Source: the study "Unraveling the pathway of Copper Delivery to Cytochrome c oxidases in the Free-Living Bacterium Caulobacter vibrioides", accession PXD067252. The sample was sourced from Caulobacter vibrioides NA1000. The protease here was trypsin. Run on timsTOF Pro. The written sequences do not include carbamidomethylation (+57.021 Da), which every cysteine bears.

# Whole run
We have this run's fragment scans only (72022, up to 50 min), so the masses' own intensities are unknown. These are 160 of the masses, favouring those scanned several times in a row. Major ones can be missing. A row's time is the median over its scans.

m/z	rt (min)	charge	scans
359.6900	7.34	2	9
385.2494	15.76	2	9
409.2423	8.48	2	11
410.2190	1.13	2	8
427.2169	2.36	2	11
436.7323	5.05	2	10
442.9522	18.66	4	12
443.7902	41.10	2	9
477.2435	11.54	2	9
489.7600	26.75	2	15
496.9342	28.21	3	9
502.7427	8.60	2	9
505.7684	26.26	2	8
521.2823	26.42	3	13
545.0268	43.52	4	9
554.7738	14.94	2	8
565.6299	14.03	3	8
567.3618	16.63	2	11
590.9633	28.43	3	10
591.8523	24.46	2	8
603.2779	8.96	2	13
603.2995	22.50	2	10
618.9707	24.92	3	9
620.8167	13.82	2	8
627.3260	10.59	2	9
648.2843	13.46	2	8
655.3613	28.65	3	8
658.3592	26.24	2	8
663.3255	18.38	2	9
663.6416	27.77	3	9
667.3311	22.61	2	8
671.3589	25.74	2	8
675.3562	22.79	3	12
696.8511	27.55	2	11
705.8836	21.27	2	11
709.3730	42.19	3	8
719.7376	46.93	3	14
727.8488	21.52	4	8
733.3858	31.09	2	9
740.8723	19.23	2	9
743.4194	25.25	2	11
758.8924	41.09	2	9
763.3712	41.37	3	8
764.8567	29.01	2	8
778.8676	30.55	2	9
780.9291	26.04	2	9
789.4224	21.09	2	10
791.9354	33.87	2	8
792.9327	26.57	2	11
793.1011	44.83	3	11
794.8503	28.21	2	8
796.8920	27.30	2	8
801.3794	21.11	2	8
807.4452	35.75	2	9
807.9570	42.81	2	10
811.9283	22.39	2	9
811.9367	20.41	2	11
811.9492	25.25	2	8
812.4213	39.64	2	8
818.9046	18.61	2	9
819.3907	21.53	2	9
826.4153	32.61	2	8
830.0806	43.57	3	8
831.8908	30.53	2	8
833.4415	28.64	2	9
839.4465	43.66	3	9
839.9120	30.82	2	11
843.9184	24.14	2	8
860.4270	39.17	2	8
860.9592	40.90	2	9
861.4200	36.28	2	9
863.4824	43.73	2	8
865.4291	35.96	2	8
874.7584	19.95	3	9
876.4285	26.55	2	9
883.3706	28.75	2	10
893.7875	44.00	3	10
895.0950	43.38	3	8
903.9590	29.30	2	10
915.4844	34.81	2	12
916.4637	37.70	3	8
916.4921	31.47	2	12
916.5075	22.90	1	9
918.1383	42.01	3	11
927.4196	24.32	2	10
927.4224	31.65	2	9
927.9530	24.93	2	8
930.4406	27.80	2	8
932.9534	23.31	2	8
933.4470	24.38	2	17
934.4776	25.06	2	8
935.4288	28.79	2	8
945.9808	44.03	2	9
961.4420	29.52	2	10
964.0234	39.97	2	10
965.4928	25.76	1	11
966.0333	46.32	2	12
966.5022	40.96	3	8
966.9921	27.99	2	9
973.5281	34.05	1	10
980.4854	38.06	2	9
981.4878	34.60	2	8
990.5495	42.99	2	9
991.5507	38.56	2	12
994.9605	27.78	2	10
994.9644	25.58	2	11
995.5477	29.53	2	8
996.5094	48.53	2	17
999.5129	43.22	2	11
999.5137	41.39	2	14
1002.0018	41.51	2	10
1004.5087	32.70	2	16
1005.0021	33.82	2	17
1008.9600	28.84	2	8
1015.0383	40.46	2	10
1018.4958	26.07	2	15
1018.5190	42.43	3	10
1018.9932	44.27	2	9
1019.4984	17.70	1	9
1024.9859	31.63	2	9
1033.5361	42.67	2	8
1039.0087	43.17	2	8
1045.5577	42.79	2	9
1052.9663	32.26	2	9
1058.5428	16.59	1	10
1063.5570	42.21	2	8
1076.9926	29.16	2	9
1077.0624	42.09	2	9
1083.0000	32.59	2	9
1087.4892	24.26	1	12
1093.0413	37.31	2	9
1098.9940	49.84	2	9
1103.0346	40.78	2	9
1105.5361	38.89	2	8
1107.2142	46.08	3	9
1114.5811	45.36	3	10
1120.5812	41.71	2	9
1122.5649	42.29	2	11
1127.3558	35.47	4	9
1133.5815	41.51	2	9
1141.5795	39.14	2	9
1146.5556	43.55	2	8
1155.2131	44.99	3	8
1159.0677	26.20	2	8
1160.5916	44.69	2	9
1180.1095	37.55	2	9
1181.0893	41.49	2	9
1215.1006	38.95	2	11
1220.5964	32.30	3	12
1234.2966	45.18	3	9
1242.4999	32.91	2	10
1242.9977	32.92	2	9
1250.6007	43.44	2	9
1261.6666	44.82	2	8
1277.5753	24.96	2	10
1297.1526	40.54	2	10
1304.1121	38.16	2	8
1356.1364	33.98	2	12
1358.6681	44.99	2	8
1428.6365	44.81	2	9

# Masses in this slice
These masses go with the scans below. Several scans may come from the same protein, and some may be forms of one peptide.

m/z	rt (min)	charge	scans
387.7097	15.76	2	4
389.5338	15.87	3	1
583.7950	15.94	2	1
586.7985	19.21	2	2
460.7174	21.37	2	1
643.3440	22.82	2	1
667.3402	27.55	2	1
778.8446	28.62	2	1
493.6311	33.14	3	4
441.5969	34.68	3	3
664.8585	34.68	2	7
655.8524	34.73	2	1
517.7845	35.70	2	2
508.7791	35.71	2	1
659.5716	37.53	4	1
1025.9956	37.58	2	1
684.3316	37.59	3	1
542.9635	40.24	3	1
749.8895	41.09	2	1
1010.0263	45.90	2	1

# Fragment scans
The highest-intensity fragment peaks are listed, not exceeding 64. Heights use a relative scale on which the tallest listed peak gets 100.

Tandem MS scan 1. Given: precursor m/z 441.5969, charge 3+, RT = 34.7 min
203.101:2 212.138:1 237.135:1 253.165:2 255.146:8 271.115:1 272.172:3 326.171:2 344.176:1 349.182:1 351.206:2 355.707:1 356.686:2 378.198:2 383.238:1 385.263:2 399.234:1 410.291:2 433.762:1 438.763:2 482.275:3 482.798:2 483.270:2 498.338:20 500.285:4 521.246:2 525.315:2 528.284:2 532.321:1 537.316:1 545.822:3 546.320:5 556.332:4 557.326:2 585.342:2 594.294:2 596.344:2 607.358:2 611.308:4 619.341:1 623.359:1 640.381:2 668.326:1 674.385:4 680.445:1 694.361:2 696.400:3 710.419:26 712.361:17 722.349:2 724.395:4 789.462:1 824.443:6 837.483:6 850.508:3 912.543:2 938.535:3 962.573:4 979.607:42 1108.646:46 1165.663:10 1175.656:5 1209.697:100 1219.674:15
Proposed sequence: LTEIRPDLLPR
Assignment confidence: 0.99
Identified fragments:
ion	m/z
y(2)-NH3	255.15
y(2)	272.17
b(3)-H2O	326.17
b(3)	344.18
b(6)++	355.71
y(3)	385.26
internal EIR	399.23
y(7)++	433.76
internal IRPD	482.28
y(4)	498.34
internal TEIR	500.29
y(9)-H2O++	545.82
y(9)-NH3++	546.32
b(5)-NH3	596.34
b(6)	710.42
b(8)	938.54
y(8)-NH3	962.57
y(8)	979.61
y(9)	1108.65
y(10)	1209.70

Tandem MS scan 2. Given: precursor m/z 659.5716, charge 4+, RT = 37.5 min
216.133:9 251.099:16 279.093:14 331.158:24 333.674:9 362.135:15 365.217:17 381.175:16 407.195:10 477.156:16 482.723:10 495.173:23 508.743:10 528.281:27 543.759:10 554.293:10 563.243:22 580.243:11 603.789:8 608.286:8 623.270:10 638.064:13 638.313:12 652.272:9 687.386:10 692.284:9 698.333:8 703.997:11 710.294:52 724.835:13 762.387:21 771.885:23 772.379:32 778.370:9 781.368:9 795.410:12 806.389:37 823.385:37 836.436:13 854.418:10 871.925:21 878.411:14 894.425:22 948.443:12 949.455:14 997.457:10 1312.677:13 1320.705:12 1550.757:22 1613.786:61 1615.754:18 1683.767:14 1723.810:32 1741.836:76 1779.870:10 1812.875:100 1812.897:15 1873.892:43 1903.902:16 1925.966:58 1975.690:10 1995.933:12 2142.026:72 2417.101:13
Proposed sequence: SKDYSEIAQAFRPGHADYAYFAK
Assignment confidence: 0.99
Identified fragments:
ion	m/z
b(2)	216.13
b(3)	331.16
y(3)	365.22
internal DYSE	495.17
y(4)	528.28
b(5)-H2O	563.24
b(6)-H2O	692.28
y(12)++	698.33
b(6)	710.29
y(6)	762.39
y(13)++	771.89
y(13)++ 13C	772.38
b(7)	823.39
b(8)	894.43
y(8)	948.44
b(14)	1550.76
y(14)	1613.79
y(15)-H2O	1723.81
y(15)	1741.84
y(16)	1812.88
b(17)	1873.89
y(17)	1925.97
y(19)	2142.03

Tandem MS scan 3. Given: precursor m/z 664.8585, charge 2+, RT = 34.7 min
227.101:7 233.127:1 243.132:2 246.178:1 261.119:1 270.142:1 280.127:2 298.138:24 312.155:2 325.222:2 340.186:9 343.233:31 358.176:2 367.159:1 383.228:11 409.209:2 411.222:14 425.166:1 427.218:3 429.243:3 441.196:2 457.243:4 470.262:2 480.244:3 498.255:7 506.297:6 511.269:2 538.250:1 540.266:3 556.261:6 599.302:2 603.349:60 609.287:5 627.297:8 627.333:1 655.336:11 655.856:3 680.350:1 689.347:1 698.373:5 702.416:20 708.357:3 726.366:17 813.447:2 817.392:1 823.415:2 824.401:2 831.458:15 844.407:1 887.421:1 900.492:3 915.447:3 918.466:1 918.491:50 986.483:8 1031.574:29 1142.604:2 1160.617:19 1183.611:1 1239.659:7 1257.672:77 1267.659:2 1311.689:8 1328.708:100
Proposed sequence: APELSEVPYPVK
Assignment confidence: 0.99
Identified fragments:
ion	m/z
internal PE	227.10
internal EL	243.13
y(2)	246.18
a(3)	270.14
b(3)-H2O	280.13
b(3)	298.14
y(3)-H2O	325.22
internal PEL	340.19
y(3)	343.23
internal PYP	358.18
a(4)	383.23
b(4)	411.22
internal PELS	427.22
internal VPYP	457.24
a(5)	470.26
b(5)-H2O	480.24
b(5)	498.26
y(4)	506.30
internal PELSE	556.26
a(6)	599.30
y(5)	603.35
b(6)-H2O	609.29
b(6)	627.30
prec-H2O++	655.86
a(7)	698.37
y(6)	702.42
b(7)-H2O	708.36
b(7)	726.37
y(7)-H2O	813.45
b(8)	823.42
y(7)	831.46
y(8)	918.49
b(9)	986.48
y(9)	1031.57
y(10)-H2O	1142.60
y(10)	1160.62
y(11)-H2O	1239.66
y(11)	1257.67
prec	1328.71

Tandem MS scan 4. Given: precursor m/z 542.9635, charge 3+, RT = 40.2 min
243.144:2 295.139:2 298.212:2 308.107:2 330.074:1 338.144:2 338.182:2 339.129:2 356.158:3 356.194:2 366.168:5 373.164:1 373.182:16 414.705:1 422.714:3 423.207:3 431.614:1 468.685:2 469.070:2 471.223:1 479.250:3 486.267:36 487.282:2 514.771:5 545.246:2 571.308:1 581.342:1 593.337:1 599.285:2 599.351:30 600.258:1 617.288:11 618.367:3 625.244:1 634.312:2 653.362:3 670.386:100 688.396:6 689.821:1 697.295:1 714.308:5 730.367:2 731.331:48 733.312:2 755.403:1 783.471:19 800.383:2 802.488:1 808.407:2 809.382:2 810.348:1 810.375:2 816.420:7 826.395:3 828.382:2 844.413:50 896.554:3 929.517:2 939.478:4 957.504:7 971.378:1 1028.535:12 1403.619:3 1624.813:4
Proposed sequence: KGNTSENLIALLES[-18.0106]R
Assignment confidence: 0.55
Other contenders: KGNTSENLIALLE[-18.0106]SR (prob. 0.30)
These differ only in where the modification sits.
Identified fragments under the best match:
ion	m/z
internal LIA	298.21
y(3)-NH3	356.16
b(7)++	366.17
y(3)	373.18
b(8)++	422.71
b(5)-NH3	471.22
b(9)++	479.25
y(4)	486.27
b(10)++	514.77
b(11)++	571.31
y(5)-H2O	581.34
y(5)	599.35
b(6)-NH3	600.26
b(6)	617.29
y(6)-NH3	653.36
y(6)	670.39
b(7)-NH3	714.31
b(7)	731.33
y(7)	783.47
a(8)	816.42
b(8)	844.41
y(8)	896.55
b(9)	957.50
b(10)	1028.54

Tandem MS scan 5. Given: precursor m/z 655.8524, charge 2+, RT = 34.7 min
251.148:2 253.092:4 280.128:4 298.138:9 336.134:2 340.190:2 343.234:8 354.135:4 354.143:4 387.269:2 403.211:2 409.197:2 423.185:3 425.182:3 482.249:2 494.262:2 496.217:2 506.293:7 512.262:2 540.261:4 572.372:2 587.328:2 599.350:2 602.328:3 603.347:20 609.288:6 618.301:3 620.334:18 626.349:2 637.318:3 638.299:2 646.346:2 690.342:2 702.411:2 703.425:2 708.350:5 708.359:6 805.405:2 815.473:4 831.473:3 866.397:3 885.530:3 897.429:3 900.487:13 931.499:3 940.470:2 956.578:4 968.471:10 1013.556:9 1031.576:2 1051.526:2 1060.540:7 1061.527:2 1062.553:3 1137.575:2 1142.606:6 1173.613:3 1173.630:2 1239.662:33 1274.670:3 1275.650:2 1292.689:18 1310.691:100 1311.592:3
Against scan 3, the neutral mass is about 18.01 Da lighter. Recurring here: scan 3's b(3), y(3), y(4), y(5), y(6) and y(7). Shifted by that mass: scan 3's b(6) to 609.29, b(7) to 708.36, b(8) to 805.41, b(9) to 968.47, y(8) to 900.49.
Proposed sequence: APELS[-18.0106]EVPYPVK
Assignment confidence: 0.80
Other contenders: APELSE[-18.0106]VPYPVK (prob. 0.10)
These differ only in where the modification sits.
Identified fragments under the best match:
ion	m/z
b(3)-H2O	280.13
b(3)	298.14
y(3)	343.23
y(4)	506.29
y(5)	603.35
b(6)	609.29
y(11)++	620.33
internal PELS[-18.0106]EV	637.32
b(7)-H2O	690.34
y(6)	702.41
b(7)	708.36
b(8)	805.41
y(7)	831.47
y(8)	900.49
a(9)	940.47
b(9)	968.47
y(9)	1013.56
y(10)	1142.61
y(11)	1239.66
prec	1310.69

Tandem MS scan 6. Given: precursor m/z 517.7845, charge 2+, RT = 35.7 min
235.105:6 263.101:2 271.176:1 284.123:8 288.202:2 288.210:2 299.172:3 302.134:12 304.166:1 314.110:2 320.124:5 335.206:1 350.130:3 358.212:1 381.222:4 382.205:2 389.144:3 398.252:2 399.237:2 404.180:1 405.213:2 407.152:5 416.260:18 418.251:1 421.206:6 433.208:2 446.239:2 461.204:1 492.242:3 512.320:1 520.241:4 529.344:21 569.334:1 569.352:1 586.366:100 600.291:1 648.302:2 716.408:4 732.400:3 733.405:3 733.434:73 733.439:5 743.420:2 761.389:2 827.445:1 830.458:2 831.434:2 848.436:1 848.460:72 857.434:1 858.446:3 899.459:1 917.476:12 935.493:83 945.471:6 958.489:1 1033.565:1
Proposed sequence: VSDFGLQLR
Assignment confidence: 0.99
Identified fragments:
ion	m/z
internal DF-CO	235.11
internal DF	263.10
y(2)-NH3	271.18
b(3)-H2O	284.12
y(2)	288.20
internal GLQ	299.17
b(3)	302.13
internal DFG	320.12
y(3)-H2O	398.25
y(3)-NH3	399.24
internal SDFG	407.15
y(3)	416.26
internal DFGL	433.21
internal FGLQ	446.24
y(4)-NH3	512.32
y(4)	529.34
y(5)-NH3	569.33
y(5)	586.37
y(6)-NH3	716.41
y(6)	733.43
y(7)-NH3	831.43
y(7)	848.46
y(8)-H2O	917.48
y(8)	935.49

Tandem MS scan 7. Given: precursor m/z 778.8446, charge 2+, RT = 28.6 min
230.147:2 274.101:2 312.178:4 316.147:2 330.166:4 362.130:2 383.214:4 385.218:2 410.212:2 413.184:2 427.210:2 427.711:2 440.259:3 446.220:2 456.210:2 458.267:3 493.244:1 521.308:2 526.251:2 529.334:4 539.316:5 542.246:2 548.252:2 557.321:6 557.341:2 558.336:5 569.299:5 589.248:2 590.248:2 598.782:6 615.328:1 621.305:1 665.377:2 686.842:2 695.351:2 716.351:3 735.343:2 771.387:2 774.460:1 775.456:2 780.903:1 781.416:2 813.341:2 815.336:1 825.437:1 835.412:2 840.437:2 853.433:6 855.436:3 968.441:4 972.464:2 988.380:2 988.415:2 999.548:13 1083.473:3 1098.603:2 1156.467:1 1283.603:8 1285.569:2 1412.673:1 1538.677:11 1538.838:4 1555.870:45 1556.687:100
Proposed sequence: SGESLDDHFWAHR
Assignment confidence: 0.99
Identified fragments:
ion	m/z
b(3)	274.10
y(2)	312.18
y(3)	383.21
y(6)++	427.21
y(6)++ 13C	427.71
b(5)-H2O	456.21
y(8)++	542.25
y(4)	569.30
b(6)	589.25
y(9)++	598.78
y(5)	716.35
y(12)++	735.34
y(6)	853.43
y(7)	968.44
b(9)	988.42
y(8)	1083.47
b(10)-H2O	1156.47
y(10)	1283.60
prec	1556.69

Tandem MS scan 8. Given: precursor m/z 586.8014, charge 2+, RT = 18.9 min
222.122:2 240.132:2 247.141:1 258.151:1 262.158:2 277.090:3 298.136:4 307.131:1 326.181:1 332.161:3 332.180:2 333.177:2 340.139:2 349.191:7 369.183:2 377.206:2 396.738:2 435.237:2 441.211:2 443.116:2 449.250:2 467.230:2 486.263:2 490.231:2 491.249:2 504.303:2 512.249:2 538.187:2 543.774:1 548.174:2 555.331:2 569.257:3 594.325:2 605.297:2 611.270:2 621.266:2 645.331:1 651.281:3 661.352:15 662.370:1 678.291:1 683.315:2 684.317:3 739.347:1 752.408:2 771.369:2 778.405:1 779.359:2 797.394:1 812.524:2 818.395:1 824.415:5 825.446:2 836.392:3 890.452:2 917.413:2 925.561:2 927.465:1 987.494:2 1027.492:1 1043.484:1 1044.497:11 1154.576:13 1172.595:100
Proposed sequence: KGYYGNLTEK
Assignment confidence: 0.99
Identified fragments:
ion	m/z
b(3)-NH3	332.16
b(3)	349.19
y(3)	377.21
b(4)	512.25
y(6)	661.35
b(6)	683.32
b(7)-NH3	779.36
y(7)	824.42
y(8)	987.49
y(9)-NH3	1027.49
y(9)	1044.50
prec	1172.60

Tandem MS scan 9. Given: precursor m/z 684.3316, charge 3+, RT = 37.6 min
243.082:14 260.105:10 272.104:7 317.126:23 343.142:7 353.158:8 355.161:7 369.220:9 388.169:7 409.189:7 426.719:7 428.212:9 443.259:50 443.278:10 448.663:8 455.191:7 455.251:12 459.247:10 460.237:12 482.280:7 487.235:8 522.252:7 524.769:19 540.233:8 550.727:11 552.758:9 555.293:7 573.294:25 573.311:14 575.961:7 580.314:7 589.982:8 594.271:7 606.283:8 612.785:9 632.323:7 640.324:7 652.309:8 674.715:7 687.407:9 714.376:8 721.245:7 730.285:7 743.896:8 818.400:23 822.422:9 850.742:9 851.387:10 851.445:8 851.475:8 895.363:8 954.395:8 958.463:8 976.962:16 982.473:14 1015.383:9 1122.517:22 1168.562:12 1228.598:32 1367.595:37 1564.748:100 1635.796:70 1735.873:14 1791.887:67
Proposed sequence: VCGVAPEGLWMHVGDPQAK
Assignment confidence: 0.99
Identified fragments:
ion	m/z
b(2)	260.11
b(3)	317.13
internal APEG	355.16
y(4)	443.26
b(5)	487.24
y(11)-H2O++	632.32
y(7)	714.38
y(15)++	818.40
y(8)	851.45
y(9)	982.47
y(10)	1168.56
y(14)	1564.75
y(15)	1635.80
y(17)	1791.89

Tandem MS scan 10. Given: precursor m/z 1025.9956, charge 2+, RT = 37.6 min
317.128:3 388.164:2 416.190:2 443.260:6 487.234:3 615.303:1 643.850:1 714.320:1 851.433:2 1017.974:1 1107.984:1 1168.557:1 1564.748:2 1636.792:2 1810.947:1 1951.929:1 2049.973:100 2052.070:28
Same neutral mass as scan 9, in a different charge state and at about the same time. The peaks in common include that scan's b(3), b(5), y(4), y(8), y(10) and y(14).
Proposed sequence: VCGVAPEGLWMHVGDPQAK
Assignment confidence: 0.90
Identified fragments:
ion	m/z
b(3)	317.13
b(4)	416.19
y(4)	443.26
b(5)	487.23
y(6)	615.30
y(8)	851.43
y(10)	1168.56
y(14)	1564.75
y(18)	1951.93

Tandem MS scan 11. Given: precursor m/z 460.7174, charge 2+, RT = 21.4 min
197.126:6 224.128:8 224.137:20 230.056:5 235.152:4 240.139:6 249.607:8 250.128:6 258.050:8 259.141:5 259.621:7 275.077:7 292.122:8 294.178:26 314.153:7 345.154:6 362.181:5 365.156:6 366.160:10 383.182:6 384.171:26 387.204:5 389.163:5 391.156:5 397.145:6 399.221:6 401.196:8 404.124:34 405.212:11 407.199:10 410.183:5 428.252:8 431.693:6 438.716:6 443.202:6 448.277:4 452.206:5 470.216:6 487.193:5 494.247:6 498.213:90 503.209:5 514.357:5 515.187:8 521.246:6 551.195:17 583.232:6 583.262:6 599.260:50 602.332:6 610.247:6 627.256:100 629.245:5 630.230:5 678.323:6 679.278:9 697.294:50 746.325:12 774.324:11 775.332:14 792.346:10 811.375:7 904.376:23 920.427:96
Proposed sequence: QLCNE[-18.0106]FK
Assignment confidence: 0.40
Identified fragments:
ion	m/z
b(2)-H2O	224.14
y(2)	294.18
b(3)-H2O	384.17
y(3)-H2O	387.20
y(3)	405.21
prec-NH3++	452.21
b(4)-H2O	498.21
a(5)	599.26
b(5)	627.26
y(5)	679.28
a(6)	746.33
b(6)	774.32
y(6)-NH3	775.33
prec	920.43

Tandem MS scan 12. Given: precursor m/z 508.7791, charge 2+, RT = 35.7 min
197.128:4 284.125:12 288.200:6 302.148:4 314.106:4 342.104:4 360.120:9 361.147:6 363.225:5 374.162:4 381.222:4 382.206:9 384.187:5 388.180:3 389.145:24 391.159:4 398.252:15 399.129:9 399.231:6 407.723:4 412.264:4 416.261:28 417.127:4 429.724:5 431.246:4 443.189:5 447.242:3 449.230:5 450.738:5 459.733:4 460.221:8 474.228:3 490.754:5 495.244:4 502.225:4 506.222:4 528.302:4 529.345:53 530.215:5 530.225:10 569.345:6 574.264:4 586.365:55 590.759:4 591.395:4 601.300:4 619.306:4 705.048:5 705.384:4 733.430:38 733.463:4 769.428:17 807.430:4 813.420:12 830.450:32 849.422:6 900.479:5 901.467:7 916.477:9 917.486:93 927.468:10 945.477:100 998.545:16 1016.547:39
Relative to scan 6, this peptide measures about 18.01 Da lighter. Recurring here: scan 6's y(2), y(3), y(4), y(5) and y(6). Shifted by that mass: scan 6's b(3) to 284.13, y(7) to 830.45, y(8) to 917.49.
Proposed sequence: VSD[-18.0106]FGLQLR
Assignment confidence: 0.90
Identified fragments:
ion	m/z
b(3)	284.13
y(2)	288.20
internal SD[-18.0106]FG	389.15
y(3)-H2O	398.25
y(3)-NH3	399.23
y(3)	416.26
y(8)-NH3++	450.74
y(4)	529.35
y(5)-NH3	569.35
y(5)	586.37
b(6)	601.30
y(6)	733.43
y(7)-NH3	813.42
y(7)	830.45
y(8)	917.49
prec	1016.55

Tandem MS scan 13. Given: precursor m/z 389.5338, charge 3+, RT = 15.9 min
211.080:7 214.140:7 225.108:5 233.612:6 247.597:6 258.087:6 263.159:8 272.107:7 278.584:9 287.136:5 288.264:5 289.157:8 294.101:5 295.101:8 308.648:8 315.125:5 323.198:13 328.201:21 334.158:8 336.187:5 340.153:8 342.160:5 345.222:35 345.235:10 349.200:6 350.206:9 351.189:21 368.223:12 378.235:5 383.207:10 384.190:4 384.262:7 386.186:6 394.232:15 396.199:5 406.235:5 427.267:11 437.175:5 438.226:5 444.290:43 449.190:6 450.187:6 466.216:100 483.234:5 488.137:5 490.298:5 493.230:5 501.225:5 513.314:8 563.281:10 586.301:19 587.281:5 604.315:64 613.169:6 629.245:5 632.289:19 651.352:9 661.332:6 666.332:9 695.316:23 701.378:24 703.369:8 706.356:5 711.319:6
Proposed sequence: GRHDPCVGIR
Assignment confidence: 0.80
Other contenders: GRHDPCVGLR (prob. 0.20)
The I/L forms fit the peaks equally well.
Identified fragments under the best match:
ion	m/z
y(4)-NH3++	214.14
b(4)++	233.61
a(3)	323.20
y(3)-NH3	328.20
b(3)-NH3	334.16
y(3)	345.22
b(3)	351.19
y(4)-NH3	427.27
y(4)	444.29
b(4)-NH3	449.19
b(4)	466.22
y(6)	701.38

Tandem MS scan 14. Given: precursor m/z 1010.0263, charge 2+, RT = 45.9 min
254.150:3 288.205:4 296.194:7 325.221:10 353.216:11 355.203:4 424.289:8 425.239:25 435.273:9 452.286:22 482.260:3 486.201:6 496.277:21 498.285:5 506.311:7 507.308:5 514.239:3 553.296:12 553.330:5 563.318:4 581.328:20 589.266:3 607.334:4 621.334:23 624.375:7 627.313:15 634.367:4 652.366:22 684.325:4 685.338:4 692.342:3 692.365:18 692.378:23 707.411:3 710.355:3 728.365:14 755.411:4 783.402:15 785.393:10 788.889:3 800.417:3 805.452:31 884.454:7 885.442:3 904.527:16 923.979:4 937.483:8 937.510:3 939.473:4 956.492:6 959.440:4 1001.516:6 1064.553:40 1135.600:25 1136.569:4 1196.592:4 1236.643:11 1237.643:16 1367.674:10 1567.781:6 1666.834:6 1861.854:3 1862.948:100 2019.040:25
Proposed sequence: GVPVVEAMTACVLADAFLR
Assignment confidence: 0.99
Identified fragments:
ion	m/z
b(3)	254.15
y(2)	288.21
internal VPV	296.19
a(4)	325.22
b(4)	353.22
a(5)	424.29
internal PVVE	425.24
y(3)	435.27
b(5)	452.29
internal PVVEA	496.28
y(4)	506.31
a(6)	553.33
b(6)-H2O	563.32
b(6)	581.33
y(5)	621.33
a(7)	624.38
internal PVVEAM	627.31
b(7)-H2O	634.37
b(7)	652.37
y(6)	692.38
a(8)	755.41
b(8)	783.40
y(7)	805.45
b(9)	884.45
y(8)	904.53
b(10)-H2O	937.48
prec-NH3++	1001.52
y(9)	1064.55
y(10)	1135.60
b(12)-H2O	1196.59
y(11)	1236.64
y(11) 13C	1237.64
y(12)	1367.67
y(14)	1567.78
y(15)	1666.83
y(17)	1862.95
prec	2019.04

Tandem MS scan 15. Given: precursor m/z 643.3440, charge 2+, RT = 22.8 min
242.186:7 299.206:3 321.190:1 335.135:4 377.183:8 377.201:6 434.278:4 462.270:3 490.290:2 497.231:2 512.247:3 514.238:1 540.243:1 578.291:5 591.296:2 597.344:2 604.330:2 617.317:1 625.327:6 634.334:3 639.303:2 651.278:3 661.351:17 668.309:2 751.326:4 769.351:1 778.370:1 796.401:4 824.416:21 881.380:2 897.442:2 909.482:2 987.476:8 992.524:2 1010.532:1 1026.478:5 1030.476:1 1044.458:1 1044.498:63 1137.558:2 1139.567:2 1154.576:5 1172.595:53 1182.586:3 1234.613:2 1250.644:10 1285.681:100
Relative to scan 8, this peptide measures about 113.09 Da heavier. Shared peaks include that scan's y(3), y(6), y(7), y(8) and y(9). Shifted by that mass: scan 8's b(3) to 462.27 (b(4) here), b(4) to 625.33 (b(5) here), b(6) to 796.40 (b(7) here).
Proposed sequence: LKGYYGNLTEK
Assignment confidence: 0.99
Identified fragments:
ion	m/z
b(2)	242.19
b(3)	299.21
internal YGN	335.14
y(3)	377.20
a(4)	434.28
b(4)	462.27
y(4)	490.29
internal KGYY	512.25
y(9)-NH3++	514.24
y(10)-NH3++	578.29
y(5)	604.33
b(5)	625.33
prec-H2O++	634.33
y(6)	661.35
b(7)	796.40
y(7)	824.42
b(8)	909.48
y(8)	987.48
b(9)-H2O	992.52
b(9)	1010.53
y(9)-H2O	1026.48
y(9)	1044.50
b(10)	1139.57
y(10)-H2O	1154.58
y(10)	1172.60
prec	1285.68

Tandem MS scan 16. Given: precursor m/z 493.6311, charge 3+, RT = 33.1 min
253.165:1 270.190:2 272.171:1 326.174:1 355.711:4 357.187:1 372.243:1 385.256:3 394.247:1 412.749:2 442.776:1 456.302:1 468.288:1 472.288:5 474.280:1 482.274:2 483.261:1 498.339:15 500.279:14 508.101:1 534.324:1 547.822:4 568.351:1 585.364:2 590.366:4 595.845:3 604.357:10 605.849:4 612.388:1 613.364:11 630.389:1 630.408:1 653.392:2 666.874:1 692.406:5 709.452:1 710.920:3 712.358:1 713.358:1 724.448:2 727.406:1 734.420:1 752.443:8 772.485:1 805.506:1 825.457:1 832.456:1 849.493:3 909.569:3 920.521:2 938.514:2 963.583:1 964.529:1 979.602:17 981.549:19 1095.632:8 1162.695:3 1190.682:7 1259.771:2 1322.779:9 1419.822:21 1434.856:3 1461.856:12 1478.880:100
Against scan 1, the neutral mass is about 156.10 Da heavier. The peaks in common include that scan's y(2), y(3), y(4) and y(8). Shifted by that mass: that scan's b(3) to 500.28 (b(4) here).
Proposed sequence: RLTEIRPDLLPR
Assignment confidence: 0.99
Identified fragments:
ion	m/z
b(2)-NH3	253.17
b(2)	270.19
y(2)	272.17
y(6)++	355.71
y(3)	385.26
a(4)	472.29
b(4)-H2O	482.27
b(4)-NH3	483.26
y(4)	498.34
b(4)	500.28
b(9)++	547.82
b(10)-NH3++	595.85
b(10)++	604.36
b(5)	613.36
y(6)-H2O	692.41
b(6)-NH3	752.44
b(7)-NH3	849.49
b(8)-NH3	964.53
y(8)	979.60
b(8)	981.55
b(10)-NH3	1190.68
y(11)	1322.78
prec	1478.88

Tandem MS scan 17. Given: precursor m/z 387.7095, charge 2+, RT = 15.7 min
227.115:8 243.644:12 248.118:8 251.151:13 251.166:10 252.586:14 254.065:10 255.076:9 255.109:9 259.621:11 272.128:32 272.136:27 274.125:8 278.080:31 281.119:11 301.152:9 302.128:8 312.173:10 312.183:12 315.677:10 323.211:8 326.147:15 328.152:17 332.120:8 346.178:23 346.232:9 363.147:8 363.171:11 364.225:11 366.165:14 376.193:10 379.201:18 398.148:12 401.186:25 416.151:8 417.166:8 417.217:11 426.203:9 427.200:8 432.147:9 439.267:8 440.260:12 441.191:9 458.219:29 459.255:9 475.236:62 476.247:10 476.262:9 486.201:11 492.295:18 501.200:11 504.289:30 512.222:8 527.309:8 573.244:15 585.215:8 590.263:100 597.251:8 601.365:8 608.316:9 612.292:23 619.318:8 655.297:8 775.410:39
Proposed sequence: none found

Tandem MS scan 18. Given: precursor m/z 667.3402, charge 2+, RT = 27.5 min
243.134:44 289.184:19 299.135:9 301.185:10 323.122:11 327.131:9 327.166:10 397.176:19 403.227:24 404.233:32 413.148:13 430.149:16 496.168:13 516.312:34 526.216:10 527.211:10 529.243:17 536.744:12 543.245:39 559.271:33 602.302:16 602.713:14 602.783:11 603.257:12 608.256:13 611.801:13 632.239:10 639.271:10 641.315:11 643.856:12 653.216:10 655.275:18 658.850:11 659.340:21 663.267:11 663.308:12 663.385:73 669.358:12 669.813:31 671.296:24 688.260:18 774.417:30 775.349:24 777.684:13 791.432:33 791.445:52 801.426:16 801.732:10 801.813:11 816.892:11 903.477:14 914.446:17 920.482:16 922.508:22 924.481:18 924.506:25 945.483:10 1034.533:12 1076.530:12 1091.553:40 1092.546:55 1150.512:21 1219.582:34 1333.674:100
Proposed sequence: none found

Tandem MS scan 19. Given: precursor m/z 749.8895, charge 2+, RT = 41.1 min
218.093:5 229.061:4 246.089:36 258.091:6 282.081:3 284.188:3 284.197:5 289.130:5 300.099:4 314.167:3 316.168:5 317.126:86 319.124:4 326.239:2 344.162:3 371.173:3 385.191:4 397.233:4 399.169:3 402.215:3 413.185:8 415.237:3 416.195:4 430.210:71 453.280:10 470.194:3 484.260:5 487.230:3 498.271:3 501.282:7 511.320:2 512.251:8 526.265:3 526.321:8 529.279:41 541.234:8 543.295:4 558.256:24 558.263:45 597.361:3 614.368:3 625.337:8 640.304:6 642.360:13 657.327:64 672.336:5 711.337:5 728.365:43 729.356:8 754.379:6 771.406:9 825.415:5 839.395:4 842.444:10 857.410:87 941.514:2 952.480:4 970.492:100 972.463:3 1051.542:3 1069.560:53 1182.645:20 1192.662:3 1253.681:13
Proposed sequence: NMALVLEAVAS[-18.0106]NER
Assignment confidence: 0.55
Other contenders: NMALVLEAVASNE[-18.0106]R (prob. 0.35)
These differ only in where the modification sits.
Identified fragments under the best match:
ion	m/z
a(2)	218.09
b(2)-NH3	229.06
b(2)	246.09
internal ALV	284.20
a(3)	289.13
b(3)-NH3	300.10
internal MAL	316.17
b(3)	317.13
a(4)	402.22
b(4)-NH3	413.19
internal MALV	415.24
b(4)	430.21
y(4)-NH3	470.19
y(4)	487.23
a(5)	501.28
b(5)-NH3	512.25
b(5)	529.28
y(5)-NH3	541.23
y(5)	558.26
a(6)	614.37
b(6)-NH3	625.34
y(6)-NH3	640.30
b(6)	642.36
y(6)	657.33
y(7)-NH3	711.34
y(7)	728.37
b(7)-NH3	754.38
b(7)	771.41
b(8)-NH3	825.42
y(8)-H2O	839.40
b(8)	842.44
y(8)	857.41
b(9)	941.51
y(9)-H2O	952.48
y(9)	970.49
y(10)-H2O	1051.54
y(10)	1069.56
y(11)	1182.65
y(12)	1253.68

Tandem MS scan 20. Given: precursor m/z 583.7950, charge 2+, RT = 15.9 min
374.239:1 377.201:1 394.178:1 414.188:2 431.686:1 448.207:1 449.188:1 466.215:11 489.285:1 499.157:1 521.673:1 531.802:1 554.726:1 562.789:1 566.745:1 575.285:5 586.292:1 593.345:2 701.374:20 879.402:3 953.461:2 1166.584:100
Proposed sequence: GRHDPCVGIR
Assignment confidence: 0.70
Other contenders: GRHDPCVGLR (prob. 0.20)
The I/L forms fit the peaks equally well.
Identified fragments under the best match:
ion	m/z
b(8)-NH3++	431.69
b(4)-H2O	448.21
b(4)-NH3	449.19
b(4)	466.22
prec-NH3++	575.29
y(6)	701.37
b(8)	879.40
y(8)	953.46
prec	1166.58

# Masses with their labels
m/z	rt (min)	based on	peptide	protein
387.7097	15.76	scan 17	unknown	-
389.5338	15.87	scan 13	GRHDPCVGIR (I or L uncertain)	aroC
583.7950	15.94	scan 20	GRHDPCVGIR (I or L uncertain)	aroC
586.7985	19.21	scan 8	KGYYGNLTEK	rpsD
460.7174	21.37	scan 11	QLCNE[-18.0106]FK (only a guess)	MerR-family transcriptional regulator (A0A0H3C4F7), if the peptide is right
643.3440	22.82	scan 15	LKGYYGNLTEK	rpsD
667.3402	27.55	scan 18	unknown	-
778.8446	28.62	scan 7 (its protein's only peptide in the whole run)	SGESLDDHFWAHR	Uncharacterized protein (A0A0H3C6I1) (rests on one peptide)
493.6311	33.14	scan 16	RLTEIRPDLLPR	MerR-family transcriptional regulator (A0A0H3C4F7)
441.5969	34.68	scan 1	LTEIRPDLLPR	MerR-family transcriptional regulator (A0A0H3C4F7)
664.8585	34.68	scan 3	APELSEVPYPVK	rpsD
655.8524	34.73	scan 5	APELS[-18.0106]EVPYPVK (site uncertain)	rpsD
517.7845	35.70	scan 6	VSDFGLQLR	rpsD
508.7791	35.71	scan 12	VSD[-18.0106]FGLQLR	rpsD
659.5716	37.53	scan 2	SKDYSEIAQAFRPGHADYAYFAK	aroC
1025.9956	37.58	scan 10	VCGVAPEGLWMHVGDPQAK	murU
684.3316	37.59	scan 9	VCGVAPEGLWMHVGDPQAK	murU
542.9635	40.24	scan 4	KGNTSENLIALLES[-18.0106]R (site uncertain)	rpsD
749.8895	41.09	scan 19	NMALVLEAVAS[-18.0106]NER (site uncertain)	rpsD
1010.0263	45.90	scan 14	GVPVVEAMTACVLADAFLR	aroC

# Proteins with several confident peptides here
- Scans 1 and 16: 2 peptides of MerR-family transcriptional regulator (CCNA_00079, A0A0H3C4F7). These scans cover residues 126-137 of its 159 residues. Scan 11 may belong here too.
- Scans 2, 13, 14 and 20: 3 peptides of Chorismate synthase (aroC, B8H3W7). These scans cover residues 98-120 and 328-356 of its 372 residues.
- Scans 3, 4, 5, 6, 8, 12, 15 and 19: 6 peptides of Small ribosomal subunit protein uS4 (rpsD, B8H053). These scans cover residues 45-53, 58-68, 81-95, 149-162 and 182-193 of its 205 residues.